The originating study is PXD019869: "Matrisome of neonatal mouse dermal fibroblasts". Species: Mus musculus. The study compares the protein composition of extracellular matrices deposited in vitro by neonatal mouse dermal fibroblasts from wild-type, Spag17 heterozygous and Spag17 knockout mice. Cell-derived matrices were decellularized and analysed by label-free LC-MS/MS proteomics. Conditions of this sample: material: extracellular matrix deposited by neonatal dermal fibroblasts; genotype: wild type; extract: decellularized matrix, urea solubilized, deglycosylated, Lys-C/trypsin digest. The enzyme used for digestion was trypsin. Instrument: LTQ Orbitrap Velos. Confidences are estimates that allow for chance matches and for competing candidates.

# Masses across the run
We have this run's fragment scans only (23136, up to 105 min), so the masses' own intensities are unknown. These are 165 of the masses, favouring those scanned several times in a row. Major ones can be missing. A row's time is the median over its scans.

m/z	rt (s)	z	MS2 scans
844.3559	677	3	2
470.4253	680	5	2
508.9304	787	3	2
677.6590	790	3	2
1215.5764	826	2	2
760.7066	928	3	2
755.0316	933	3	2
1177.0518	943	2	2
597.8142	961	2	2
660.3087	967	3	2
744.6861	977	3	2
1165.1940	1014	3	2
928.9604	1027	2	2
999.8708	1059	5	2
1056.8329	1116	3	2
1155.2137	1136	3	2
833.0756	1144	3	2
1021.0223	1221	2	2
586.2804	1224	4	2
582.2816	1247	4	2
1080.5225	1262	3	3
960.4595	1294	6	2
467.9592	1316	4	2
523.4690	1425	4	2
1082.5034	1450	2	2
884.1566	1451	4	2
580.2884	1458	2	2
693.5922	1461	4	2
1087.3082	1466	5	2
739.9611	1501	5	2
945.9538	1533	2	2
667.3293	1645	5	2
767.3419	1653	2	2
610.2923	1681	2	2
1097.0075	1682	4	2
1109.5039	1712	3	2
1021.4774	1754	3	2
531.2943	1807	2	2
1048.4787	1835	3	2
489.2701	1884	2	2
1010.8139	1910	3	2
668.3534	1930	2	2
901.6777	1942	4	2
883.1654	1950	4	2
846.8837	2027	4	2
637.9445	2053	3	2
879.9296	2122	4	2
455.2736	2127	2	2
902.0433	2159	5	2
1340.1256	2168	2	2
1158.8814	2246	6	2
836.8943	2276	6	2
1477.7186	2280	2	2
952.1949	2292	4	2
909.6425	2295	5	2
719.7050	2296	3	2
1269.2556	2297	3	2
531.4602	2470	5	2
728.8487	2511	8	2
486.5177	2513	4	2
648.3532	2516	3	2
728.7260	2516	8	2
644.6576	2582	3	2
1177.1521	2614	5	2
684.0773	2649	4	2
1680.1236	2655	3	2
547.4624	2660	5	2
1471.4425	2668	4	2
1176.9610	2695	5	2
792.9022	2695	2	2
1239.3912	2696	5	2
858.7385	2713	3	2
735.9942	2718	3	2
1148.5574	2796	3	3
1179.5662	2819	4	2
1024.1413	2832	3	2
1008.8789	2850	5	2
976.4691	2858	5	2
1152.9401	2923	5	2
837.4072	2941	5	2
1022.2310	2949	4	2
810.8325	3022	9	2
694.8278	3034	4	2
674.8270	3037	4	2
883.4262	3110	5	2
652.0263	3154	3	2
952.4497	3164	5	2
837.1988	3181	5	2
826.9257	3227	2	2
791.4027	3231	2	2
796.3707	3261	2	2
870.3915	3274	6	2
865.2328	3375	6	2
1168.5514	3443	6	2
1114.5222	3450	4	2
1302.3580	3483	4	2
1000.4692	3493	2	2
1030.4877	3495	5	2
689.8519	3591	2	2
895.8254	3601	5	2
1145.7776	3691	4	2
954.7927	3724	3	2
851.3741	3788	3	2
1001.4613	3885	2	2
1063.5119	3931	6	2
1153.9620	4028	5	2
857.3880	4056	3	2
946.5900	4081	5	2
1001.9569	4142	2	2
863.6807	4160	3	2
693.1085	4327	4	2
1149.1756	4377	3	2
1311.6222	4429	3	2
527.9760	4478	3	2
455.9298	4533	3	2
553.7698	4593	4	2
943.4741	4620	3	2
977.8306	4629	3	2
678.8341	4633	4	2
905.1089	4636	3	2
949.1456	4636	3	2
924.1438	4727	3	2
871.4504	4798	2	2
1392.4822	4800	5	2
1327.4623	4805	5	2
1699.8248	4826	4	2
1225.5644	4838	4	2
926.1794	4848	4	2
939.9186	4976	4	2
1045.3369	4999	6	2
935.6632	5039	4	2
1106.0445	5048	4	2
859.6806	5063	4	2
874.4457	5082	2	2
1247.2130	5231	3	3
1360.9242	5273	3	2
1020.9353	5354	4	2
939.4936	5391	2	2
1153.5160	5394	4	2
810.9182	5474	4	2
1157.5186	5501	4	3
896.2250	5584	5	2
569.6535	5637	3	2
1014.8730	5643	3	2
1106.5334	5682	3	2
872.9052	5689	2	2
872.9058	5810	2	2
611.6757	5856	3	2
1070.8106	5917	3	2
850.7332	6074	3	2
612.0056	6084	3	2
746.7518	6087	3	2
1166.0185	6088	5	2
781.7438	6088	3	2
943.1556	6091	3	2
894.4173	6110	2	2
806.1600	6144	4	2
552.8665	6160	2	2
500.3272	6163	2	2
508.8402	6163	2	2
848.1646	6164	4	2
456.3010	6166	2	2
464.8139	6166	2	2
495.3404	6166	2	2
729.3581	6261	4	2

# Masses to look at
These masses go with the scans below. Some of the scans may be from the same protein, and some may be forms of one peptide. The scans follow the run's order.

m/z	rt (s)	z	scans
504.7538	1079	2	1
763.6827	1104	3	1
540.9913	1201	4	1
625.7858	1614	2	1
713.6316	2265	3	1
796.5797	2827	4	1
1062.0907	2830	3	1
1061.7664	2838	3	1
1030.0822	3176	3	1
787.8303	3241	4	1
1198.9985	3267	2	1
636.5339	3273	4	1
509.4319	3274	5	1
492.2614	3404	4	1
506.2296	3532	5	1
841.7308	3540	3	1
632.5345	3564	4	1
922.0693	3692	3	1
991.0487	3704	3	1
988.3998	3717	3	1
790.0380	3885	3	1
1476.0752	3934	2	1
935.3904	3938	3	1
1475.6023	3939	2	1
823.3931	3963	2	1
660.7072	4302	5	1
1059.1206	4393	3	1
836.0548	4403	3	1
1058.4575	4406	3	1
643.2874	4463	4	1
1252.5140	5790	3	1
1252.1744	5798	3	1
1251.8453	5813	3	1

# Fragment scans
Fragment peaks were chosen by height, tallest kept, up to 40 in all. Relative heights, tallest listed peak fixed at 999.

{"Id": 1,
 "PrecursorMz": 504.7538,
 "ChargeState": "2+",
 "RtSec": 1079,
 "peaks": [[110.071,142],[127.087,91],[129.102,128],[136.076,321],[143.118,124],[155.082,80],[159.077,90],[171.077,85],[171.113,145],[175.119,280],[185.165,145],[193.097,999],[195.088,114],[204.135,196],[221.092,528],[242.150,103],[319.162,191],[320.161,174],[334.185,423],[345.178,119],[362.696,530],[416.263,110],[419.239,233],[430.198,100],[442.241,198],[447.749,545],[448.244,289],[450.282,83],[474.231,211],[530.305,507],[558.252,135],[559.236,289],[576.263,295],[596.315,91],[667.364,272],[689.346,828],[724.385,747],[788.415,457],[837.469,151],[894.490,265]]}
Proposed sequence: GYVLQEDGK
Confidence: high
Interpreted peaks:
204.135: y(2)
319.162: y(3)
576.263: y(5)
689.346: y(6)
345.178: y(6)++
788.415: y(7)
221.092: b(2)
320.161: b(3)
129.102: y(1)-H2O
430.198: y(4)-H2O
558.252: y(5)-H2O
559.236: y(5)-NH3
193.097: a(2)
242.150: int LQ
136.076: Imm-Y
Likely co-fragmented peptide: LGLGHNQIR, 2+, precursor 504.29. Ions: b(2) 171.113, y(1) 175.119, y(3) 416.263, y(4) 530.305, y(5) 667.364, y(6) 724.385, y(7) 837.469, y(8) 894.490

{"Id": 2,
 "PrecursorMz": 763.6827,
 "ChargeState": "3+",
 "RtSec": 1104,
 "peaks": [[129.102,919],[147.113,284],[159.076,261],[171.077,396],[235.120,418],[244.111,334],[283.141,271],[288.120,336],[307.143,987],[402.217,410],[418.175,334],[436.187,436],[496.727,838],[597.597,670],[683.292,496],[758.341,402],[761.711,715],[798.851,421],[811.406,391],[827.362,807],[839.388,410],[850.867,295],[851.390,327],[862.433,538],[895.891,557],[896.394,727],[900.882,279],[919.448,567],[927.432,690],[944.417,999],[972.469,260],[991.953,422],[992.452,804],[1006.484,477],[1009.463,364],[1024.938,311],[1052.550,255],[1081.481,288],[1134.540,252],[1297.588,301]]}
Proposed sequence: KIC[Carbamidomethyl]PHGPGYATDGRDIDEC[Carbamidomethyl]K
Confidence: fairly high
Interpreted peaks:
147.113: y(1)
307.143: y(2)
436.187: y(3)
992.452: y(8)
496.727: y(8)++
798.851: y(14)++
827.362: y(15)++
895.891: y(16)++
944.417: y(17)++
683.292: y(18)+++
402.217: b(3)
1297.588: b(12)
927.432: b(17)++
991.953: b(18)++
129.102: y(1)-H2O
418.175: y(3)-H2O
235.120: int PH
288.120: int ATD
896.394: y(16)++ iso1

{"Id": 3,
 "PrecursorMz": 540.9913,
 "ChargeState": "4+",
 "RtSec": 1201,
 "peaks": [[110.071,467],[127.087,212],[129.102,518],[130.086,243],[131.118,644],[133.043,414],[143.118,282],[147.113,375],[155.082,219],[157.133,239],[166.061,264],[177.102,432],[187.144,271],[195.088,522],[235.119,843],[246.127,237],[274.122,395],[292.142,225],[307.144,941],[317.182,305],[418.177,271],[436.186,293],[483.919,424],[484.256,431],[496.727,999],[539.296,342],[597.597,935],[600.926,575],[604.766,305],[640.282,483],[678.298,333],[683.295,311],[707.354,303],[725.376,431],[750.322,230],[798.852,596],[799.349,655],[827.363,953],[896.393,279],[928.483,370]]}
Relative to scan 2, this peptide measures about 128.09 Da lighter. Recurring here: scan 2's y(1), y(2), y(3), y(8)++, y(14)++, y(15)++ and y(18)+++. Shifted by that mass: that scan's b(3) to 274.122 (b(2) here).
Proposed sequence: IC[Carbamidomethyl]PHGPGYATDGRDIDEC[Carbamidomethyl]K
Confidence: high
Interpreted peaks:
147.113: y(1)
307.144: y(2)
436.186: y(3)
496.727: y(8)++
604.766: y(10)++
640.282: y(11)++
750.322: y(13)++
798.852: y(14)++
827.363: y(15)++
597.597: y(16)+++
683.295: y(18)+++
274.122: b(2)
129.102: y(1)-H2O
130.086: y(1)-NH3
418.177: y(3)-H2O
246.127: a(2)
127.087: int GP-CO
155.082: int GP
195.088: int HG
235.119: int PH
292.142: int PHG
110.071: Imm-H
133.043: Imm-C(cam)
799.349: y(14)++ iso1

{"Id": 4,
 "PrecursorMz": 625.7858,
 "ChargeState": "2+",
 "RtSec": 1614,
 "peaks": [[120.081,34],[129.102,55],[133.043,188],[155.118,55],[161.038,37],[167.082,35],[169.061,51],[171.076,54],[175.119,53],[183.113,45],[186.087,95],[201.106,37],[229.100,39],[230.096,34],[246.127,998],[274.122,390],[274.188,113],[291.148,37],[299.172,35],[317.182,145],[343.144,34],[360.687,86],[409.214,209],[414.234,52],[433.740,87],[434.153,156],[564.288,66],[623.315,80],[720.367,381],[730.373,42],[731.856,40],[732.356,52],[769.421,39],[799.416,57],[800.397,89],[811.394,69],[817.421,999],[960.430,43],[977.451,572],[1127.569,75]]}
Proposed sequence: C[Carbamidomethyl]IC[Carbamidomethyl]PPGYEVR
Confidence: high
Interpreted peaks:
175.119: y(1)
274.188: y(2)
623.315: y(5)
720.367: y(6)
360.687: y(6)++
817.421: y(7)
409.214: y(7)++
977.451: y(8)
274.122: b(2)
434.153: b(3)
799.416: y(7)-H2O
800.397: y(7)-NH3
960.430: y(8)-NH3
133.043: a(1)
246.127: a(2)

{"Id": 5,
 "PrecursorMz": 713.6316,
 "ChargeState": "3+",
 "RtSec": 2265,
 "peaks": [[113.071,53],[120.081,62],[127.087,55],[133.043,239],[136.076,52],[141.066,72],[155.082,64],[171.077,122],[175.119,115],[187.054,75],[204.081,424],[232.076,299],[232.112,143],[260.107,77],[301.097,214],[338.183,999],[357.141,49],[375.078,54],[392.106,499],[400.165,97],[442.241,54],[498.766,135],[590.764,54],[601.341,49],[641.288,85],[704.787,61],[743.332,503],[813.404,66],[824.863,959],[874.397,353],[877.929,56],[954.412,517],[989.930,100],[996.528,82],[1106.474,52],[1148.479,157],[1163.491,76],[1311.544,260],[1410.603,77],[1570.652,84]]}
Proposed sequence: C[Carbamidomethyl]AC[Carbamidomethyl]VYGFTGPQC[Carbamidomethyl]ERDYR
Confidence: high
Interpreted peaks:
175.119: y(1)
338.183: y(2)
590.764: y(9)++
641.288: y(10)++
743.332: y(12)++
824.863: y(13)++
874.397: y(14)++
954.412: y(15)++
989.930: y(16)++
232.076: b(2)
392.106: b(3)
1106.474: y(8)-NH3
1163.491: y(9)-NH3
133.043: a(1)
204.081: a(2)
127.087: int GP-CO
155.082: int GP
232.112: int C[Carbamidomethyl]V-CO
260.107: int C[Carbamidomethyl]V
120.081: Imm-F
136.076: Imm-Y

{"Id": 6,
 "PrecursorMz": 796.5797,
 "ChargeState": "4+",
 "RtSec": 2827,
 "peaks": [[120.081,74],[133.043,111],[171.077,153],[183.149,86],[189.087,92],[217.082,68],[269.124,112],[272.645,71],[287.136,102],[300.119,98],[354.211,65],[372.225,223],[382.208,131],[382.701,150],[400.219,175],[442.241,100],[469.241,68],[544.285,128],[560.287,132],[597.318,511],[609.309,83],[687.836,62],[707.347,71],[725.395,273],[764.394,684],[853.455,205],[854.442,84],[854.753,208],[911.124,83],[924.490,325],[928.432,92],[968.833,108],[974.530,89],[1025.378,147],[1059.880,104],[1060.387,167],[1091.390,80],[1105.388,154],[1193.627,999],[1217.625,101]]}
Proposed sequence: SEC[Carbamidomethyl]C[Carbamidomethyl]C[Carbamidomethyl]DGGRGWGHQC[Carbamidomethyl]ELC[Carbamidomethyl]PLPGTAQYK
Confidence: low
Interpreted peaks:
764.394: y(7)
382.701: y(7)++
974.530: y(9)
217.082: b(2)
968.833: b(16)++
1025.378: b(17)++
1105.388: b(18)++
189.087: a(2)
133.043: Imm-C(cam)

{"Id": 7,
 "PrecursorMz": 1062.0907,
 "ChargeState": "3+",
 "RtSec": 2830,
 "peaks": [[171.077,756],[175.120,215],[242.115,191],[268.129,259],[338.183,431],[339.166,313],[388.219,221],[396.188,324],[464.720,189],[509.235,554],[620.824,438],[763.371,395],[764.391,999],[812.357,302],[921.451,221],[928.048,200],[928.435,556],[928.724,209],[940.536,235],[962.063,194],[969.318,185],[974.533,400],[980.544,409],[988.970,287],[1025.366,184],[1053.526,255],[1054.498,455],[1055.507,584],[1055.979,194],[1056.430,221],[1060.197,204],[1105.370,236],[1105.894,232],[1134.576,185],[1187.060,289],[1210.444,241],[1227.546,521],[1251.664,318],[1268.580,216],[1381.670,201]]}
Proposed sequence: SEC[Carbamidomethyl]C[Carbamidomethyl]C[Carbamidomethyl]DGGRGWGHQ[Deamidated]C[Carbamidomethyl]ELC[Carbamidomethyl]PLPGTAQYK
Confidence: low
Interpreted peaks:
764.391: y(7)
974.533: y(9)
1134.576: y(10)
1187.060: y(21)++
969.318: b(16)++
1105.894: b(18)++
1056.430: prec-NH3+++

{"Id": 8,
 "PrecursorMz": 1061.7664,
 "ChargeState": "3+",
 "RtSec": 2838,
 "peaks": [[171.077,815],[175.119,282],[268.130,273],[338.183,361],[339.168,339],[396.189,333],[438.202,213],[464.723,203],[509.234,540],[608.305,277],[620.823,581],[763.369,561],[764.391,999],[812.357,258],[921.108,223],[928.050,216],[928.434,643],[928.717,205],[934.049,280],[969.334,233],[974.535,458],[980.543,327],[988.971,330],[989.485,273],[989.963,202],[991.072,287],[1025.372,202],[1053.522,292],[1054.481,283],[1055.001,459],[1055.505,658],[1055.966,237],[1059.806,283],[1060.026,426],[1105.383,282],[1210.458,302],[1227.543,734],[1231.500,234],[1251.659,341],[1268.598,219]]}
Proposed sequence: SEC[Carbamidomethyl]C[Carbamidomethyl]C[Carbamidomethyl]DGGRGWGHQC[Carbamidomethyl]ELC[Carbamidomethyl]PLPGTAQYK
Confidence: low
Interpreted peaks:
764.391: y(7)
974.535: y(9)
1025.372: b(17)++
1105.383: b(18)++
1210.458: b(20)++

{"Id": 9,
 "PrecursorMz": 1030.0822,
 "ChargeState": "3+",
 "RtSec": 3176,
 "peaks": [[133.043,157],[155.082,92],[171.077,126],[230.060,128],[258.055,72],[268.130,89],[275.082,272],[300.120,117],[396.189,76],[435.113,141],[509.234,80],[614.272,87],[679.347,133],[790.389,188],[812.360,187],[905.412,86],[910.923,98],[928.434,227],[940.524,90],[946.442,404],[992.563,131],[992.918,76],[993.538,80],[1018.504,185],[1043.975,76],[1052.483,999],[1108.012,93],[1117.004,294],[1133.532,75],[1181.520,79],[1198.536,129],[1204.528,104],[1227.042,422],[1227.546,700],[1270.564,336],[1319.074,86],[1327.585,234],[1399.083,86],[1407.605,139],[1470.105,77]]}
Proposed sequence: C[Carbamidomethyl]NC[Carbamidomethyl]NSGYEPDASGRNC[Carbamidomethyl]IDIDEC[Carbamidomethyl]LVNR
Confidence: fairly high
Interpreted peaks:
790.389: y(6)
905.412: y(7)
1018.504: y(8)
1133.532: y(9)
910.923: y(15)++
946.442: y(16)++
1052.483: y(18)++
1117.004: y(19)++
1198.536: y(20)++
1227.042: y(21)++
1270.564: y(22)++
1327.585: y(23)++
1407.605: y(24)++
275.082: b(2)
435.113: b(3)
1043.975: y(18)-NH3++
1319.074: y(23)-NH3++
1399.083: y(24)-NH3++
258.055: b(2)-NH3
133.043: a(1)
1227.546: y(21)++ iso1

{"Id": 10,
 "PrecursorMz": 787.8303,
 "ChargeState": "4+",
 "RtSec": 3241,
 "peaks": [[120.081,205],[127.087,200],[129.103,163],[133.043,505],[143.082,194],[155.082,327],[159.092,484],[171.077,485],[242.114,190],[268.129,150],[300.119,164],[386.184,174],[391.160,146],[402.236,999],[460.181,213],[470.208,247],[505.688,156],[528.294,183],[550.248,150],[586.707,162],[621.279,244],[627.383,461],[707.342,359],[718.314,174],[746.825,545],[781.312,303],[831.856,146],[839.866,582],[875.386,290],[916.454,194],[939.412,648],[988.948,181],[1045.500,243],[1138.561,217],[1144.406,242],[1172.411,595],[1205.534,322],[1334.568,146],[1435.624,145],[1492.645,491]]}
Proposed sequence: FRMDAC[Carbamidomethyl]C[Carbamidomethyl]C[Carbamidomethyl]AVGAAWGTEC[Carbamidomethyl]EEC[Carbamidomethyl]PKPGTK
Confidence: high
Interpreted peaks:
402.236: y(4)
627.383: y(6)
916.454: y(8)
1045.500: y(9)
1205.534: y(10)
1334.568: y(11)
1435.624: y(12)
718.314: y(12)++
1492.645: y(13)
746.825: y(13)++
839.866: y(14)++
875.386: y(15)++
939.412: y(17)++
988.948: y(18)++
550.248: b(4)
621.279: b(5)
781.312: b(6)
391.160: b(6)++
1172.411: b(9)
586.707: b(9)++
129.103: y(1)-H2O
127.087: int PG-CO
143.082: int AA
155.082: int PG
386.184: int C[Carbamidomethyl]PK
120.081: Imm-F
133.043: Imm-C(cam)
159.092: Imm-W

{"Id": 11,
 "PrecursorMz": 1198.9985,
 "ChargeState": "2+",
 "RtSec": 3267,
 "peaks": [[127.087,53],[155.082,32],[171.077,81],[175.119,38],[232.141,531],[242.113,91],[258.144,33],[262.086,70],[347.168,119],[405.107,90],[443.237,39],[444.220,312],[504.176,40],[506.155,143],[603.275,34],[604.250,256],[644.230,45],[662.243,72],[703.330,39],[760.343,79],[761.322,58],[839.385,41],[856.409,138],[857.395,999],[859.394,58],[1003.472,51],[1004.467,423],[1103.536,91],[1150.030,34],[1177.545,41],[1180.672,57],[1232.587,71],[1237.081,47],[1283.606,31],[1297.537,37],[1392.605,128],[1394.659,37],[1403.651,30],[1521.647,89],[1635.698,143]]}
Proposed sequence: GVTC[Carbamidomethyl]EDVNEC[Carbamidomethyl]EVFPGVC[Carbamidomethyl]PN[Deamidated]GR via the M+1 peak
Confidence: fairly high
Interpreted peaks:
175.119: y(1)
232.141: y(2)
347.168: y(3)
444.220: y(4)
604.250: y(5)
703.330: y(6)
760.343: y(7)
857.395: y(8)
1004.467: y(9)
1103.536: y(10)
1232.587: y(11)
1392.605: y(12)
1521.647: y(13)
1635.698: y(14)
258.144: b(3)
662.243: b(6)
761.322: b(7)
644.230: b(6)-H2O
127.087: int PG-CO
155.082: int PG
262.086: int TC[Carbamidomethyl]
405.107: int C[Carbamidomethyl]ED
504.176: int C[Carbamidomethyl]EDV
506.155: int TC[Carbamidomethyl]ED

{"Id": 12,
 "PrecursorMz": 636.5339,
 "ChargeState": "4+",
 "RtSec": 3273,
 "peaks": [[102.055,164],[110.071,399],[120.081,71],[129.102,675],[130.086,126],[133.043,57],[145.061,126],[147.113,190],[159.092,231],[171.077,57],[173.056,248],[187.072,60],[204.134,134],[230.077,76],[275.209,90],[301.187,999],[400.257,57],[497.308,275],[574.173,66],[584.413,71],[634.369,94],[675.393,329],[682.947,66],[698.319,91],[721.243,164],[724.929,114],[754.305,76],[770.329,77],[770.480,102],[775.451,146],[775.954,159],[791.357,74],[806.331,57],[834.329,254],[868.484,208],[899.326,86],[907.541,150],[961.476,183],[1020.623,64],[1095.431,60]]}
Proposed sequence: M[Oxidation]EHC[Carbamidomethyl]FLKWDEDEC[Carbamidomethyl]IHPVPGK
Confidence: high
Interpreted peaks:
147.113: y(1)
204.134: y(2)
301.187: y(3)
400.257: y(4)
497.308: y(5)
634.369: y(6)
698.319: y(12)++
791.357: y(13)++
574.173: b(4)
721.243: b(5)
834.329: b(6)
754.305: b(11)++
682.947: b(15)+++
129.102: y(1)-H2O
130.086: y(1)-NH3
770.329: b(6)-CH4SO
806.331: a(6)
102.055: Imm-E
110.071: Imm-H
120.081: Imm-F
133.043: Imm-C(cam)
159.092: Imm-W

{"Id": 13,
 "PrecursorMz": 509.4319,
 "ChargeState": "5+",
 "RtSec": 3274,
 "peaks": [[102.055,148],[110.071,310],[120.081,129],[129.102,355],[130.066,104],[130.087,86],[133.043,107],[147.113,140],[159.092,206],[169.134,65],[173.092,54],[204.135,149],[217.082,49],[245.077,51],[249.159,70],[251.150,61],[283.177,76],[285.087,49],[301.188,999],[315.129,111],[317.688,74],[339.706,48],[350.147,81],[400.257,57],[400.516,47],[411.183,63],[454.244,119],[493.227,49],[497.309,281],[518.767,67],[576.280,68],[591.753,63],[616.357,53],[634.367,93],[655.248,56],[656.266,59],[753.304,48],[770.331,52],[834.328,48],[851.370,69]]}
The same neutral mass as scan 12, at another charge and at about the same time. Recurring here: scan 12's b(6), y(1), y(2), y(3), y(4), y(5) and y(6).
Proposed sequence: M[Oxidation]EHC[Carbamidomethyl]FLKWDEDEC[Carbamidomethyl]IHPVPGK
Confidence: high
Interpreted peaks:
147.113: y(1)
204.135: y(2)
301.188: y(3)
400.257: y(4)
497.309: y(5)
249.159: y(5)++
634.367: y(6)
317.688: y(6)++
454.244: y(8)++
518.767: y(9)++
576.280: y(10)++
834.328: b(6)
129.102: y(1)-H2O
130.087: y(1)-NH3
283.177: y(3)-H2O
350.147: b(3)-CH4SO
770.331: b(6)-CH4SO
217.082: int DE-CO
245.077: int DE
251.150: int IH
411.183: int C[Carbamidomethyl]IH
102.055: Imm-E
110.071: Imm-H
120.081: Imm-F
133.043: Imm-C(cam)
159.092: Imm-W

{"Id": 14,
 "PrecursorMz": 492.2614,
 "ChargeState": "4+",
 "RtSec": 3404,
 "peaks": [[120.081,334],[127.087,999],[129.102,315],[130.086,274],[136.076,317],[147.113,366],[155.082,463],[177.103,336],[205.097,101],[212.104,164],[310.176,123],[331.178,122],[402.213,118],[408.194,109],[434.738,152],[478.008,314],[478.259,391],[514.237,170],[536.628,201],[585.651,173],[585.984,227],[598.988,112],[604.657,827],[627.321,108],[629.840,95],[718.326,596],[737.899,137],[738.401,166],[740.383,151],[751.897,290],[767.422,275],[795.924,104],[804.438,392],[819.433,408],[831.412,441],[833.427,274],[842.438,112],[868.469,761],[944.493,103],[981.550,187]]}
Proposed sequence: GPGFANRGDILTGRPFYK
Confidence: fairly high
Interpreted peaks:
147.113: y(1)
310.176: y(2)
767.422: y(6)
868.469: y(7)
434.738: y(7)++
981.550: y(8)
804.438: y(14)++
536.628: y(14)+++
585.651: y(15)+++
604.657: y(16)+++
478.008: y(17)++++
155.082: b(2)
212.104: b(3)
129.102: y(1)-H2O
130.086: y(1)-NH3
795.924: y(14)-NH3++
127.087: a(2)
177.103: int GF-CO
205.097: int GF
408.194: int PFY
120.081: Imm-F
136.076: Imm-Y
478.259: y(17)++++ iso1
585.984: y(15)+++ iso1

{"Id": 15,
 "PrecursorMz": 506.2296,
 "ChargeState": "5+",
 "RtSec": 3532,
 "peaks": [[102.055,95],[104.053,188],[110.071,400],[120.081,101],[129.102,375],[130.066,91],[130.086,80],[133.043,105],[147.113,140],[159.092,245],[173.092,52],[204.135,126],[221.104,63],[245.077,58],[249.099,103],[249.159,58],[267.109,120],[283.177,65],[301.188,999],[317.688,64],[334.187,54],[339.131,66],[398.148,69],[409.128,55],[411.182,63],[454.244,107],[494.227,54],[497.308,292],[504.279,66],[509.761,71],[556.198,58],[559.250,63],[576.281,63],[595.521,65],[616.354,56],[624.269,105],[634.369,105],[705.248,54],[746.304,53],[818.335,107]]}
Compared with scan 12, this peptide measures about 15.99 Da lighter. Shared peaks include that scan's y(1), y(2), y(3), y(5) and y(6). Moved by the same mass, divided by the ion's charge: that scan's b(5) to 705.248, b(6) to 818.335, b(11)++ to 746.304.
Proposed sequence: MEHC[Carbamidomethyl]FLKWDEDEC[Carbamidomethyl]IHPVPGK
Confidence: high
Interpreted peaks:
147.113: y(1)
204.135: y(2)
301.188: y(3)
497.308: y(5)
249.159: y(5)++
634.369: y(6)
317.688: y(6)++
454.244: y(8)++
576.281: y(10)++
398.148: b(3)
705.248: b(5)
818.335: b(6)
624.269: b(9)++
746.304: b(11)++
129.102: y(1)-H2O
130.086: y(1)-NH3
283.177: y(3)-H2O
509.761: y(9)-H2O++
245.077: int DE
249.099: int EH-H2O
267.109: int EH
334.187: int HPV
411.182: int C[Carbamidomethyl]IH
559.250: int KWDE
102.055: Imm-E
104.053: Imm-M
110.071: Imm-H
120.081: Imm-F
133.043: Imm-C(cam)
159.092: Imm-W

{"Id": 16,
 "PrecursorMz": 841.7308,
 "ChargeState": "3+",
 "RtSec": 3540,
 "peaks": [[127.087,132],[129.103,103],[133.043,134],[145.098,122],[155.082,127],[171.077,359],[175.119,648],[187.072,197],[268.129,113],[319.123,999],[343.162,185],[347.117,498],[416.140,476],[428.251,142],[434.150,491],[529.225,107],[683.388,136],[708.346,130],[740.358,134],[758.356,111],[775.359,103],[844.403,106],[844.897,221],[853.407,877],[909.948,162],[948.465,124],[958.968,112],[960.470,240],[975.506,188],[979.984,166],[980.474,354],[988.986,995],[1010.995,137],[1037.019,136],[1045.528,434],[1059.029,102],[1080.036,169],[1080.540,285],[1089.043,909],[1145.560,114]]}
Proposed sequence: C[Carbamidomethyl]WSIGTIPEAC[Carbamidomethyl]PVRGSEEYRR
Confidence: fairly high
Interpreted peaks:
175.119: y(1)
740.358: y(12)++
853.407: y(14)++
909.948: y(15)++
960.470: y(16)++
988.986: y(17)++
1045.528: y(18)++
1089.043: y(19)++
347.117: b(2)
434.150: b(3)
844.403: y(14)-H2O++
844.897: y(14)-NH3++
979.984: y(17)-H2O++
980.474: y(17)-NH3++
1037.019: y(18)-NH3++
1080.036: y(19)-H2O++
416.140: b(3)-H2O
529.225: b(4)-H2O
133.043: a(1)
319.123: a(2)
1080.540: y(19)-H2O++ iso1

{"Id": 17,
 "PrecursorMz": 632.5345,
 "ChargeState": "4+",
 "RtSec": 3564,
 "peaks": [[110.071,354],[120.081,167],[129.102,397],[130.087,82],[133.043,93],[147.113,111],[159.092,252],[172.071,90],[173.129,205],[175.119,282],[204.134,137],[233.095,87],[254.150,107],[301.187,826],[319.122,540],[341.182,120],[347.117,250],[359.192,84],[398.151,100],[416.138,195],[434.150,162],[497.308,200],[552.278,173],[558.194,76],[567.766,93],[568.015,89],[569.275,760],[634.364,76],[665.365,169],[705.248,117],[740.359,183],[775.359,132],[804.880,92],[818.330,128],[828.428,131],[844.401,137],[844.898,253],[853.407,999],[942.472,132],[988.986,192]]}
The same neutral mass as scan 15, at another charge. The peaks in common include that scan's b(3), b(5), b(6), y(1), y(2), y(3), y(5) and y(6).
Proposed sequence: MEHC[Carbamidomethyl]FLKWDEDEC[Carbamidomethyl]IHPVPGK
Confidence: fairly high
Interpreted peaks:
147.113: y(1)
204.134: y(2)
301.187: y(3)
497.308: y(5)
634.364: y(6)
398.151: b(3)
705.248: b(5)
818.330: b(6)
129.102: y(1)-H2O
130.087: y(1)-NH3
567.766: y(10)-NH3++
233.095: a(2)
254.150: int VPG
110.071: Imm-H
120.081: Imm-F
133.043: Imm-C(cam)
159.092: Imm-W

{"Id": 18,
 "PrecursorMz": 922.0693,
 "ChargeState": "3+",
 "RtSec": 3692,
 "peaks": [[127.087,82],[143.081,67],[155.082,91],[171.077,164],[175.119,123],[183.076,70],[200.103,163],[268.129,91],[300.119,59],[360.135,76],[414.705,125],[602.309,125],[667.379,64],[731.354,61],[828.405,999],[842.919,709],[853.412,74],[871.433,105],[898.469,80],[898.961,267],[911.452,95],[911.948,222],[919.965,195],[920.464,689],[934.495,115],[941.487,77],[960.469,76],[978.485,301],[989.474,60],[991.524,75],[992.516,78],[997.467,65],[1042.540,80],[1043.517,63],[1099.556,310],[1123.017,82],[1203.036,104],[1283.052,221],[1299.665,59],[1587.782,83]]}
Proposed sequence: AQC[Carbamidomethyl]C[Carbamidomethyl]C[Carbamidomethyl]EPGRC[Carbamidomethyl]WSIGTIPEAC[Carbamidomethyl]PVR
Confidence: high
Interpreted peaks:
175.119: y(1)
602.309: y(5)
731.354: y(6)
828.405: y(7)
414.705: y(7)++
941.487: y(8)
1042.540: y(9)
1099.556: y(10)
1299.665: y(12)
978.485: y(17)++
1123.017: y(19)++
1203.036: y(20)++
1283.052: y(21)++
200.103: b(2)
360.135: b(3)
183.076: b(2)-NH3
127.087: int PG-CO
155.082: int PG

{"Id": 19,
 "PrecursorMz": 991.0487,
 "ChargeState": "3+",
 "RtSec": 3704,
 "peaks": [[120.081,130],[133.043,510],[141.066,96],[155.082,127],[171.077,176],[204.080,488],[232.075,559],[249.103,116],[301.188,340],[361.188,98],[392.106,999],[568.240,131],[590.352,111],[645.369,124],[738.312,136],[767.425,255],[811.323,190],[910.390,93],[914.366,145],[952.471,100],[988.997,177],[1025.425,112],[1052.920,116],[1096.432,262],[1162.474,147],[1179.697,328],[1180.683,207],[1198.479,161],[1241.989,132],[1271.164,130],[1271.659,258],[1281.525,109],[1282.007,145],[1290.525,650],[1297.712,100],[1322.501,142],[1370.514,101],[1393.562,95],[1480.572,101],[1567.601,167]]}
Proposed sequence: C[Carbamidomethyl]AC[Carbamidomethyl]PSGFSFDQFSSAC[Carbamidomethyl]HDVNEC[Carbamidomethyl]SSSK
Confidence: high
Interpreted peaks:
568.240: y(5)
811.323: y(7)
910.390: y(8)
1025.425: y(9)
1162.474: y(10)
1322.501: y(11)
1393.562: y(12)
1480.572: y(13)
1567.601: y(14)
1052.920: y(18)++
1096.432: y(19)++
1198.479: y(21)++
1241.989: y(22)++
1290.525: y(23)++
1370.514: y(24)++
232.075: b(2)
392.106: b(3)
1281.525: y(23)-H2O++
1282.007: y(23)-NH3++
133.043: a(1)
204.080: a(2)
120.081: Imm-F

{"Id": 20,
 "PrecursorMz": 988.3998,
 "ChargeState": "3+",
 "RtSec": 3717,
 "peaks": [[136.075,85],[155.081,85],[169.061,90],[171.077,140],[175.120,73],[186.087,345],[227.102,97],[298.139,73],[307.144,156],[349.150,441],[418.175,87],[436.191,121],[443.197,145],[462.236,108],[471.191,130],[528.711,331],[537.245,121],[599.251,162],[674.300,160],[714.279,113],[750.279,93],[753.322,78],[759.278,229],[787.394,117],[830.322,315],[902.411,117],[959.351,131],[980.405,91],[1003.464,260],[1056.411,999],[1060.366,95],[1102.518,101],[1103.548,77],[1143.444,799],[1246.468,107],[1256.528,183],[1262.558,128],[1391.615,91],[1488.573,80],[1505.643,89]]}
Proposed sequence: GQYLSVDAEAEDDENALSPEAC[Carbamidomethyl]YEC[Carbamidomethyl]K
Confidence: fairly high
Interpreted peaks:
307.144: y(2)
436.191: y(3)
599.251: y(4)
759.278: y(5)
830.322: y(6)
959.351: y(7)
1056.411: y(8)
528.711: y(8)++
1143.444: y(9)
1256.528: y(10)
186.087: b(2)
349.150: b(3)
462.236: b(4)
418.175: y(3)-H2O
169.061: b(2)-NH3
227.102: int PE
298.139: int PEA
750.279: int PEAC[Carbamidomethyl]YE
136.075: Imm-Y

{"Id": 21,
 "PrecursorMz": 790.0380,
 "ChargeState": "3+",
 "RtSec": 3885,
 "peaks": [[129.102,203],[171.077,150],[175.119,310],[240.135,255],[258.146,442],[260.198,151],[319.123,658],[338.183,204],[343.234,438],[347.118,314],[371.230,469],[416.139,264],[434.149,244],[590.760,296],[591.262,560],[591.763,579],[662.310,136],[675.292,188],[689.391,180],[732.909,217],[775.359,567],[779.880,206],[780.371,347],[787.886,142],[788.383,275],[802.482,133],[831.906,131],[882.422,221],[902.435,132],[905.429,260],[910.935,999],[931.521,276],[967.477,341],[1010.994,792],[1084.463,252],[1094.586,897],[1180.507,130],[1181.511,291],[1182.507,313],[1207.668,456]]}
Proposed sequence: C[Carbamidomethyl]WSIGTIPEAC[Carbamidomethyl]PVRGSEEYR via the M+1 peak
Confidence: fairly high
Interpreted peaks:
175.119: y(1)
338.183: y(2)
662.310: y(11)++
775.359: y(13)++
831.906: y(14)++
882.422: y(15)++
910.935: y(16)++
967.477: y(17)++
1010.994: y(18)++
347.118: b(2)
434.149: b(3)
416.139: b(3)-H2O
319.123: a(2)
240.135: int SIG-H2O
258.146: int SIG

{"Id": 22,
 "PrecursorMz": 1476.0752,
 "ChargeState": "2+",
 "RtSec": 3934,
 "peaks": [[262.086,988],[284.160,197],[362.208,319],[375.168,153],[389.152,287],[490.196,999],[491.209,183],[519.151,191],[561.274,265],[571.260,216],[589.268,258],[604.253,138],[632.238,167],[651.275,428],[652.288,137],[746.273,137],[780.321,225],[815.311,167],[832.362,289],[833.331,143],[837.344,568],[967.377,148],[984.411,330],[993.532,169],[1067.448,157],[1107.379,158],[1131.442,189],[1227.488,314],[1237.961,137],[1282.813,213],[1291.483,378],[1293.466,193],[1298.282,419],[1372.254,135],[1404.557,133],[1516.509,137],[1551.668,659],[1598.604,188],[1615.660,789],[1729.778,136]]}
Proposed sequence: TC[Carbamidomethyl]IDVN[Deamidated]EC[Carbamidomethyl]DLN[Deamidated]PNIC[Carbamidomethyl]M[Oxidation]FGEC[Carbamidomethyl]ENTK
Confidence: medium
Lower-ranked matches: TC[Carbamidomethyl]IDVNEC[Carbamidomethyl]DLN[Deamidated]PNIC[Carbamidomethyl]M[Oxidation]FGEC[Carbamidomethyl]ENTK via the M+1 peak - very low
Interpreted peaks for the leading candidate:
362.208: y(3)
651.275: y(5)
780.321: y(6)
837.344: y(7)
984.411: y(8)
1131.442: y(9)
1291.483: y(10)
1404.557: y(11)
1615.660: y(13)
262.086: b(2)
375.168: b(3)
490.196: b(4)
589.268: b(5)
833.331: b(7)
967.377: y(8)-NH3
1067.448: y(9)-CH4SO
1551.668: y(13)-CH4SO
1598.604: y(13)-NH3
571.260: b(5)-H2O
815.311: b(7)-H2O
561.274: a(5)
389.152: int C[Carbamidomethyl]ID

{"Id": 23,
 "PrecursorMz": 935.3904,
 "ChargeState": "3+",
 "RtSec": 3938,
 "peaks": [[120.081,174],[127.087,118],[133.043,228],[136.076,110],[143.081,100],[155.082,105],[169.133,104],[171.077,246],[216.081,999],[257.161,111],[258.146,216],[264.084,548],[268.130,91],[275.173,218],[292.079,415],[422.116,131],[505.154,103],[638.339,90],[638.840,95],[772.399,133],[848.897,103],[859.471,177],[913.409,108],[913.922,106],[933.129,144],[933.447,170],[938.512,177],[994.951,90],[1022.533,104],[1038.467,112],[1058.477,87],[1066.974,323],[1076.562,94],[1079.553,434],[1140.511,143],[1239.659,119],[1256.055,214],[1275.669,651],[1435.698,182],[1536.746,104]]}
Proposed sequence: C[Carbamidomethyl]M[Oxidation]NTFGSYEC[Carbamidomethyl]TC[Carbamidomethyl]PVGYALREDQK via the M+2 peak
Confidence: high
Interpreted peaks:
275.173: y(2)
859.471: y(7)
1022.533: y(8)
1079.553: y(9)
1275.669: y(11)
638.339: y(11)++
1435.698: y(12)
1536.746: y(13)
848.897: y(14)++
913.409: y(15)++
994.951: y(16)++
1038.467: y(17)++
1066.974: y(18)++
1140.511: y(19)++
422.116: b(3)
257.161: y(2)-H2O
258.146: y(2)-NH3
1058.477: y(18)-NH3++
505.154: b(4)-H2O
133.043: a(1)
120.081: Imm-F
136.076: Imm-Y
638.840: y(11)++ iso1

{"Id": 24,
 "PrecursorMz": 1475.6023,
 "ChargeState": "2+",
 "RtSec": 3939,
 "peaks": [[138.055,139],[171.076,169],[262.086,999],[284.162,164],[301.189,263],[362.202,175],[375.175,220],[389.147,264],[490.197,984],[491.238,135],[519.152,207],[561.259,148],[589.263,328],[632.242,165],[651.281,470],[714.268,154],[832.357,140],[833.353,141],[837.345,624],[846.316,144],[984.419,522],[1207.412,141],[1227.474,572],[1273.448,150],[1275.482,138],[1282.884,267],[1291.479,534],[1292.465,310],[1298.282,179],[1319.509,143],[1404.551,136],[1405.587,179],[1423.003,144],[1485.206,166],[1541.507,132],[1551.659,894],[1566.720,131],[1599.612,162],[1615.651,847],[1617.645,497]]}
Proposed sequence: TC[Carbamidomethyl]IDVNEC[Carbamidomethyl]DLNPNIC[Carbamidomethyl]M[Oxidation]FGEC[Carbamidomethyl]ENTK via the M+1 peak
Confidence: fairly high
Interpreted peaks:
362.202: y(3)
491.238: y(4)
651.281: y(5)
837.345: y(7)
984.419: y(8)
1291.479: y(10)
1404.551: y(11)
1615.651: y(13)
262.086: b(2)
375.175: b(3)
490.197: b(4)
589.263: b(5)
832.357: b(7)
1227.474: y(10)-CH4SO
1273.448: y(10)-H2O
1551.659: y(13)-CH4SO
389.147: int C[Carbamidomethyl]ID
519.152: int NEC[Carbamidomethyl]D
833.353: b(7) iso1

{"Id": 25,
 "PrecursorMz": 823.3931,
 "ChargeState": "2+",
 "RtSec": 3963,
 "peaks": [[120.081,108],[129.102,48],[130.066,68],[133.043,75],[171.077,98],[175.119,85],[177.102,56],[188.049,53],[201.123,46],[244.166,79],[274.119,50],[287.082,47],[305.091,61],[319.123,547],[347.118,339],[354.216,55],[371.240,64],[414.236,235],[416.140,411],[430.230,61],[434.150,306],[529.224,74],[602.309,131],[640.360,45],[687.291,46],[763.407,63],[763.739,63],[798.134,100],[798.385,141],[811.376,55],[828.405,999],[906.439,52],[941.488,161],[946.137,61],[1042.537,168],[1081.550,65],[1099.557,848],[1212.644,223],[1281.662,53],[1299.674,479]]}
Relative to scan 16, this peptide measures about 877.40 Da lighter. The peaks in common include that scan's b(2), b(3) and y(1).
Proposed sequence: C[Carbamidomethyl]WSIGTIPEAC[Carbamidomethyl]PVR
Confidence: high
Interpreted peaks:
175.119: y(1)
371.240: y(3)
602.309: y(5)
828.405: y(7)
941.488: y(8)
1042.537: y(9)
1099.557: y(10)
1212.644: y(11)
1299.674: y(12)
347.118: b(2)
434.150: b(3)
354.216: y(3)-NH3
811.376: y(7)-NH3
1081.550: y(10)-H2O
1281.662: y(12)-H2O
416.140: b(3)-H2O
529.224: b(4)-H2O
687.291: b(6)-H2O
133.043: a(1)
319.123: a(2)
201.123: int SI
274.119: int WS

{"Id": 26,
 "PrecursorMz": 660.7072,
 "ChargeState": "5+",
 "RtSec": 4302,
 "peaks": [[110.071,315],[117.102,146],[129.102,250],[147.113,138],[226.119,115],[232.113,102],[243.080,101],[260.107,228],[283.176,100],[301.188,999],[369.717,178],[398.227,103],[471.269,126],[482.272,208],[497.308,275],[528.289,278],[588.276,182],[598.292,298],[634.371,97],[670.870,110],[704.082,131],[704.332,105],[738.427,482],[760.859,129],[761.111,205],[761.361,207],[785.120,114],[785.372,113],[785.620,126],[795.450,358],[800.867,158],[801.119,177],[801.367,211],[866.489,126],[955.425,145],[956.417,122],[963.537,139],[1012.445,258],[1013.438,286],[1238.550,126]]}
Against scan 13, this peptide measures about 756.38 Da heavier. Shared peaks include scan 13's y(1), y(3), y(5) and y(6).
Proposed sequence: VC[Carbamidomethyl]LDIRM[Oxidation]EHC[Carbamidomethyl]FLKWDEDEC[Carbamidomethyl]IHPVPGK
Confidence: low
Interpreted peaks:
147.113: y(1)
301.188: y(3)
497.308: y(5)
634.371: y(6)
260.107: b(2)
129.102: y(1)-H2O
283.176: y(3)-H2O
232.113: a(2)
110.071: Imm-H

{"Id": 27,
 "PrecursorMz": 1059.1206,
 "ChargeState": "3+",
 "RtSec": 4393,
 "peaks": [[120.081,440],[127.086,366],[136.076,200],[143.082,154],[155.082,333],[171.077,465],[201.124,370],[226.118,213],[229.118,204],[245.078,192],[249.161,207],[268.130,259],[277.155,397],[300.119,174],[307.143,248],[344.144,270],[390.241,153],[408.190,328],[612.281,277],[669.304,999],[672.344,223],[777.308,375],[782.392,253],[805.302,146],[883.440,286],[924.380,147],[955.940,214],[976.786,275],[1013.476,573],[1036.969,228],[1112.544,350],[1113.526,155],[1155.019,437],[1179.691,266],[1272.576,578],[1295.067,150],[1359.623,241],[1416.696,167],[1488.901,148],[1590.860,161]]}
Proposed sequence: DLDEC[Carbamidomethyl]QTKQHN[Deamidated]C[Carbamidomethyl]QFLC[Carbamidomethyl]VN[Deamidated]TLGGFTC[Carbamidomethyl]K
Confidence: very low
Lower-ranked matches: DLDEC[Carbamidomethyl]QTKQHNC[Carbamidomethyl]Q[Deamidated]FLC[Carbamidomethyl]VN[Deamidated]TLGGFTC[Carbamidomethyl]K - very low; DLDEC[Carbamidomethyl]QTKQHN[Deamidated]C[Carbamidomethyl]Q[Deamidated]FLC[Carbamidomethyl]VNTLGGFTC[Carbamidomethyl]K - very low; DLDEC[Carbamidomethyl]Q[Deamidated]TKQHN[Deamidated]C[Carbamidomethyl]QFLC[Carbamidomethyl]VNTLGGFTC[Carbamidomethyl]K - very low
The doubt is over which residue is modified.
Interpreted peaks for the leading candidate:
307.143: y(2)
408.190: y(3)
612.281: y(5)
669.304: y(6)
782.392: y(7)
883.440: y(8)
229.118: b(2)
344.144: b(3)
201.124: a(2)
120.081: Imm-F

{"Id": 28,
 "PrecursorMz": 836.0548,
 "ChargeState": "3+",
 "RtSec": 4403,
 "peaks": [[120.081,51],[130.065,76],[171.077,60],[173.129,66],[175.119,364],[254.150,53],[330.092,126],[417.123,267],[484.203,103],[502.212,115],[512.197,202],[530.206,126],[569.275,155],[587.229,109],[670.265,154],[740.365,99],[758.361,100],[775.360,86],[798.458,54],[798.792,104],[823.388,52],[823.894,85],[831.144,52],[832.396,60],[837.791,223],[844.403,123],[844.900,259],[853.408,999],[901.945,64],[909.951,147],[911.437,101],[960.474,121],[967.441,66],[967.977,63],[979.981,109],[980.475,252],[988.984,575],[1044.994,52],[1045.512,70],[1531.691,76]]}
Proposed sequence: C[Pyro-carbamidomethyl]WSIGTIPEAC[Carbamidomethyl]PVRGSEEYRR
Confidence: low
Interpreted peaks:
175.119: y(1)
740.365: y(12)++
853.408: y(14)++
909.951: y(15)++
960.474: y(16)++
988.984: y(17)++
330.092: b(2)
417.123: b(3)
530.206: b(4)
587.229: b(5)
844.403: y(14)-H2O++
844.900: y(14)-NH3++
979.981: y(17)-H2O++
980.475: y(17)-NH3++
512.197: b(4)-H2O
670.265: b(6)-H2O
502.212: a(4)

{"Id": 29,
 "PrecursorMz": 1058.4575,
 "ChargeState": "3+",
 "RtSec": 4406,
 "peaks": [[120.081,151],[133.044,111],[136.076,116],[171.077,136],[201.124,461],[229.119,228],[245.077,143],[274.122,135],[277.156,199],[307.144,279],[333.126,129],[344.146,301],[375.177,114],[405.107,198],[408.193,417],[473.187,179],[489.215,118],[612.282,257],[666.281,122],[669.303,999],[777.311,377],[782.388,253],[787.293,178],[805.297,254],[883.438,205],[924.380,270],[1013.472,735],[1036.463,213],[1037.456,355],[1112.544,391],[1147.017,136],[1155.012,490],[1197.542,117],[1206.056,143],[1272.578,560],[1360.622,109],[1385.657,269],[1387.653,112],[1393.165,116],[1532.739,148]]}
Proposed sequence: DLDEC[Carbamidomethyl]QTKQHNC[Carbamidomethyl]QFLC[Carbamidomethyl]VNTLGGFTC[Carbamidomethyl]K
Confidence: fairly high
Interpreted peaks:
307.144: y(2)
408.193: y(3)
612.282: y(5)
669.303: y(6)
782.388: y(7)
883.438: y(8)
229.119: b(2)
344.146: b(3)
473.187: b(4)
201.124: a(2)
245.077: int DE
274.122: int LC[Carbamidomethyl]
405.107: int DEC[Carbamidomethyl]
120.081: Imm-F
133.044: Imm-C(cam)

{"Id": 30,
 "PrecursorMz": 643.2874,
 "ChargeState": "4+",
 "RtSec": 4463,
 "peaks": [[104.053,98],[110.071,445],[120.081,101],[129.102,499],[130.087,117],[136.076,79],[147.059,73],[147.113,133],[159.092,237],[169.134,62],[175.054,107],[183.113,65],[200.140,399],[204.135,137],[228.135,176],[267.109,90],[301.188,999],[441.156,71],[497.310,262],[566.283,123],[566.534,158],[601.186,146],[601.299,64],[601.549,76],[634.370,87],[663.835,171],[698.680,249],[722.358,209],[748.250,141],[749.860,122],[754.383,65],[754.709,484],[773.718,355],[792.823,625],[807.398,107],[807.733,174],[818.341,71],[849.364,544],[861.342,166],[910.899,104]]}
Relative to scan 15, this peptide measures about 43.01 Da heavier. Recurring here: scan 15's y(1), y(2), y(3), y(5) and y(6). Shifted by that mass: scan 15's b(3) to 441.156, b(5) to 748.250, b(6) to 861.342.
Proposed sequence: [Carbamyl]-MEHC[Carbamidomethyl]FLKWDEDEC[Carbamidomethyl]IHPVPGK
Confidence: fairly high
Interpreted peaks:
147.113: y(1)
204.135: y(2)
301.188: y(3)
497.310: y(5)
634.370: y(6)
175.054: b(1)
441.156: b(3)
601.186: b(4)
748.250: b(5)
861.342: b(6)
129.102: y(1)-H2O
130.087: y(1)-NH3
147.059: a(1)
104.053: Imm-M
110.071: Imm-H
120.081: Imm-F
159.092: Imm-W

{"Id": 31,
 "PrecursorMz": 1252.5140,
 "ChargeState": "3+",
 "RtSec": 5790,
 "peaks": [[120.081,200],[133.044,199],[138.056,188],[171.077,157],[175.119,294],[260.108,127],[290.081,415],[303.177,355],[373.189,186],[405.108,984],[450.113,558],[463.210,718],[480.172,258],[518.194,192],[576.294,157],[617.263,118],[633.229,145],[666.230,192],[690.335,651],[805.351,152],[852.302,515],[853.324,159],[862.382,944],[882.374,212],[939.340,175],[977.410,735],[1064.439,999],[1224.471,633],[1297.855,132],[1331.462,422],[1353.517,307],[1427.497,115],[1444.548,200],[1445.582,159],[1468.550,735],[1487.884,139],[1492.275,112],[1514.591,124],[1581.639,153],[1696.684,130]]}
Proposed sequence: C[Carbamidomethyl]EC[Carbamidomethyl]PTGFSYNDLLLVC[Carbamidomethyl]EDIDEC[Carbamidomethyl]SN[Deamidated]GDNLC[Carbamidomethyl]QR via the M+1 peak
Confidence: fairly high
Interpreted peaks:
175.119: y(1)
303.177: y(2)
463.210: y(3)
576.294: y(4)
690.335: y(5)
805.351: y(6)
862.382: y(7)
977.410: y(8)
1064.439: y(9)
1224.471: y(10)
1353.517: y(11)
1468.550: y(12)
1581.639: y(13)
290.081: b(2)
450.113: b(3)
852.302: b(7)
939.340: b(8)
1331.462: b(11)
1444.548: b(12)
133.044: a(1)
260.108: int VC[Carbamidomethyl]
373.189: int LVC[Carbamidomethyl]
405.108: int C[Carbamidomethyl]ED
480.172: int SYND
518.194: int C[Carbamidomethyl]EDI
120.081: Imm-F

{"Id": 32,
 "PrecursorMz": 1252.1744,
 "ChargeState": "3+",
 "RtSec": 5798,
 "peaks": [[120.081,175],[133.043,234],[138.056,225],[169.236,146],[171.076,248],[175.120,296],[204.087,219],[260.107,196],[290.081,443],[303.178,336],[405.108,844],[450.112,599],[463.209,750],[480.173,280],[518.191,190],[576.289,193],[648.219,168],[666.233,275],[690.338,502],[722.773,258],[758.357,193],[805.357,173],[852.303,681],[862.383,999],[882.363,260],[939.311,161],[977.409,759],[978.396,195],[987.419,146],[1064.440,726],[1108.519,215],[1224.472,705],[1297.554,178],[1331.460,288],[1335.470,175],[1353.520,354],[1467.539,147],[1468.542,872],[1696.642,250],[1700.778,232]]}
Proposed sequence: C[Carbamidomethyl]EC[Carbamidomethyl]PTGFSYNDLLLVC[Carbamidomethyl]EDIDEC[Carbamidomethyl]SN[Deamidated]GDNLC[Carbamidomethyl]QR
Confidence: high
Interpreted peaks:
175.120: y(1)
303.178: y(2)
463.209: y(3)
576.289: y(4)
690.338: y(5)
805.357: y(6)
862.383: y(7)
977.409: y(8)
1064.440: y(9)
1224.472: y(10)
1353.520: y(11)
1468.542: y(12)
1696.642: y(14)
290.081: b(2)
450.112: b(3)
648.219: b(5)
852.303: b(7)
1331.460: b(11)
133.043: a(1)
260.107: int VC[Carbamidomethyl]
405.108: int C[Carbamidomethyl]ED
480.173: int SYND
518.191: int C[Carbamidomethyl]EDI
120.081: Imm-F

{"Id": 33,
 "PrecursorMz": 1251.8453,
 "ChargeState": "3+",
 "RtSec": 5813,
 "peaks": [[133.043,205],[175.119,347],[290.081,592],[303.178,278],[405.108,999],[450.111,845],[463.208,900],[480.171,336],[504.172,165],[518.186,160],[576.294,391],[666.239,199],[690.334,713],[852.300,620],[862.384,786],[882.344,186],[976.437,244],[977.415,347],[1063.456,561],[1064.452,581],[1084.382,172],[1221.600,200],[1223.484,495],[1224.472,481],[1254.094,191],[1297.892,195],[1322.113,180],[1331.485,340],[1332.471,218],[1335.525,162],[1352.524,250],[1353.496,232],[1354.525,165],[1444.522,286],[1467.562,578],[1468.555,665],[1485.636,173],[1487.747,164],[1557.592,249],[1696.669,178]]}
Compared with scan 32, this peptide measures about 0.99 Da lighter. The peaks in common include scan 32's b(3), b(7), y(1), y(2), y(3), y(4), y(5) and y(7). Shifted by that mass: scan 32's y(8) to 976.437, y(9) to 1063.456, y(10) to 1223.484, y(11) to 1352.524, y(12) to 1467.562.
Proposed sequence: C[Carbamidomethyl]EC[Carbamidomethyl]PTGFSYNDLLLVC[Carbamidomethyl]EDIDEC[Carbamidomethyl]SNGDNLC[Carbamidomethyl]QR
Confidence: high
Interpreted peaks:
175.119: y(1)
303.178: y(2)
463.208: y(3)
576.294: y(4)
690.334: y(5)
862.384: y(7)
976.437: y(8)
1063.456: y(9)
1223.484: y(10)
1352.524: y(11)
1467.562: y(12)
290.081: b(2)
450.111: b(3)
852.300: b(7)
1084.382: b(9)-H2O
133.043: a(1)
405.108: int C[Carbamidomethyl]ED
480.171: int SYND
504.172: int VC[Carbamidomethyl]ED
1064.452: y(9) iso1
1468.555: y(12) iso1

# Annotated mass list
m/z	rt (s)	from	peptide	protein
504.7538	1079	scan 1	GYVLQEDGK	Fbn2
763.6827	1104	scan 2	KIC[Carbamidomethyl]PHGPGYATDGRDIDEC[Carbamidomethyl]K	Fbn2
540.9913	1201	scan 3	IC[Carbamidomethyl]PHGPGYATDGRDIDEC[Carbamidomethyl]K	Fbn2
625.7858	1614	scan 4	C[Carbamidomethyl]IC[Carbamidomethyl]PPGYEVR	Fbn2
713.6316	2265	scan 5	C[Carbamidomethyl]AC[Carbamidomethyl]VYGFTGPQC[Carbamidomethyl]ERDYR	Fbn2
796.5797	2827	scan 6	SEC[Carbamidomethyl]C[Carbamidomethyl]C[Carbamidomethyl]DGGRGWGHQC[Carbamidomethyl]ELC[Carbamidomethyl]PLPGTAQYK (uncertain)	Fbn2, if the peptide is right
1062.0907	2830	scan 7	SEC[Carbamidomethyl]C[Carbamidomethyl]C[Carbamidomethyl]DGGRGWGHQ[Deamidated]C[Carbamidomethyl]ELC[Carbamidomethyl]PLPGTAQYK (only a guess)	Fbn2, if the peptide is right
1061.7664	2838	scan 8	SEC[Carbamidomethyl]C[Carbamidomethyl]C[Carbamidomethyl]DGGRGWGHQC[Carbamidomethyl]ELC[Carbamidomethyl]PLPGTAQYK (uncertain)	Fbn2, if the peptide is right
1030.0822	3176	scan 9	C[Carbamidomethyl]NC[Carbamidomethyl]NSGYEPDASGRNC[Carbamidomethyl]IDIDEC[Carbamidomethyl]LVNR	Fbn2
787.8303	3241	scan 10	FRMDAC[Carbamidomethyl]C[Carbamidomethyl]C[Carbamidomethyl]AVGAAWGTEC[Carbamidomethyl]EEC[Carbamidomethyl]PKPGTK	Fbn2
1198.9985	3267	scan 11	GVTC[Carbamidomethyl]EDVNEC[Carbamidomethyl]EVFPGVC[Carbamidomethyl]PN[Deamidated]GR via the M+1 peak	Fbn2
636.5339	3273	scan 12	M[Oxidation]EHC[Carbamidomethyl]FLKWDEDEC[Carbamidomethyl]IHPVPGK	Fbn2
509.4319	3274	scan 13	M[Oxidation]EHC[Carbamidomethyl]FLKWDEDEC[Carbamidomethyl]IHPVPGK	Fbn2
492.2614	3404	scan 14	GPGFANRGDILTGRPFYK	Fbn2
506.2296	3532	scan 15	MEHC[Carbamidomethyl]FLKWDEDEC[Carbamidomethyl]IHPVPGK	Fbn2
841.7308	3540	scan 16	C[Carbamidomethyl]WSIGTIPEAC[Carbamidomethyl]PVRGSEEYRR	Fbn2
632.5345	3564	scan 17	MEHC[Carbamidomethyl]FLKWDEDEC[Carbamidomethyl]IHPVPGK	Fbn2
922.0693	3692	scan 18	AQC[Carbamidomethyl]C[Carbamidomethyl]C[Carbamidomethyl]EPGRC[Carbamidomethyl]WSIGTIPEAC[Carbamidomethyl]PVR	Fbn2
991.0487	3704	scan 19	C[Carbamidomethyl]AC[Carbamidomethyl]PSGFSFDQFSSAC[Carbamidomethyl]HDVNEC[Carbamidomethyl]SSSK	Fbn2
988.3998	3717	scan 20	GQYLSVDAEAEDDENALSPEAC[Carbamidomethyl]YEC[Carbamidomethyl]K	Fbn2
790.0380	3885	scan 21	C[Carbamidomethyl]WSIGTIPEAC[Carbamidomethyl]PVRGSEEYR via the M+1 peak	Fbn2
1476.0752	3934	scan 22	TC[Carbamidomethyl]IDVN[Deamidated]EC[Carbamidomethyl]DLN[Deamidated]PNIC[Carbamidomethyl]M[Oxidation]FGEC[Carbamidomethyl]ENTK (modification uncertain)	Fbn2
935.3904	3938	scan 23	C[Carbamidomethyl]M[Oxidation]NTFGSYEC[Carbamidomethyl]TC[Carbamidomethyl]PVGYALREDQK via the M+2 peak	Fbn2
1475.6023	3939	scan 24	TC[Carbamidomethyl]IDVNEC[Carbamidomethyl]DLNPNIC[Carbamidomethyl]M[Oxidation]FGEC[Carbamidomethyl]ENTK via the M+1 peak	Fbn2
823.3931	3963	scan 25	C[Carbamidomethyl]WSIGTIPEAC[Carbamidomethyl]PVR	Fbn2
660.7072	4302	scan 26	VC[Carbamidomethyl]LDIRM[Oxidation]EHC[Carbamidomethyl]FLKWDEDEC[Carbamidomethyl]IHPVPGK (uncertain)	Fbn2, if the peptide is right
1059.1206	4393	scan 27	DLDEC[Carbamidomethyl]QTKQHN[Deamidated]C[Carbamidomethyl]QFLC[Carbamidomethyl]VN[Deamidated]TLGGFTC[Carbamidomethyl]K (only a guess)	Fbn2, if the peptide is right
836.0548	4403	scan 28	C[Pyro-carbamidomethyl]WSIGTIPEAC[Carbamidomethyl]PVRGSEEYRR (only a guess)	Fbn2, if the peptide is right
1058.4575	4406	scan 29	DLDEC[Carbamidomethyl]QTKQHNC[Carbamidomethyl]QFLC[Carbamidomethyl]VNTLGGFTC[Carbamidomethyl]K	Fbn2
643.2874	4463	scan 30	[Carbamyl]-MEHC[Carbamidomethyl]FLKWDEDEC[Carbamidomethyl]IHPVPGK	Fbn2
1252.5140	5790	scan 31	C[Carbamidomethyl]EC[Carbamidomethyl]PTGFSYNDLLLVC[Carbamidomethyl]EDIDEC[Carbamidomethyl]SN[Deamidated]GDNLC[Carbamidomethyl]QR via the M+1 peak	Fbn2
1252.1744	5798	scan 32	C[Carbamidomethyl]EC[Carbamidomethyl]PTGFSYNDLLLVC[Carbamidomethyl]EDIDEC[Carbamidomethyl]SN[Deamidated]GDNLC[Carbamidomethyl]QR	Fbn2
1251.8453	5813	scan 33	C[Carbamidomethyl]EC[Carbamidomethyl]PTGFSYNDLLLVC[Carbamidomethyl]EDIDEC[Carbamidomethyl]SNGDNLC[Carbamidomethyl]QR	Fbn2

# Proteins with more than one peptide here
- Scans 1, 2, 3, 4, 5, 9, 10, 11, 12, 13, 14, 15, 16, 17, 18, 19, 20, 21, 22, 23, 24, 25, 29, 30, 31, 32 and 33: 20 peptides of Fibrillin-2 (Fbn2, Q61555). These scans cover residues 196-212, 386-415, 786-811, 943-963, 993-1039, 1048-1065, 1315-1338, 1826-1856, 2034-2043, 2261-2283, 2428-2447, 2513-2521, 2525-2550, 2671-2696 and 2735-2760 of its 2907 residues. Scans 6, 7, 8, 26, 27 and 28 may belong here too.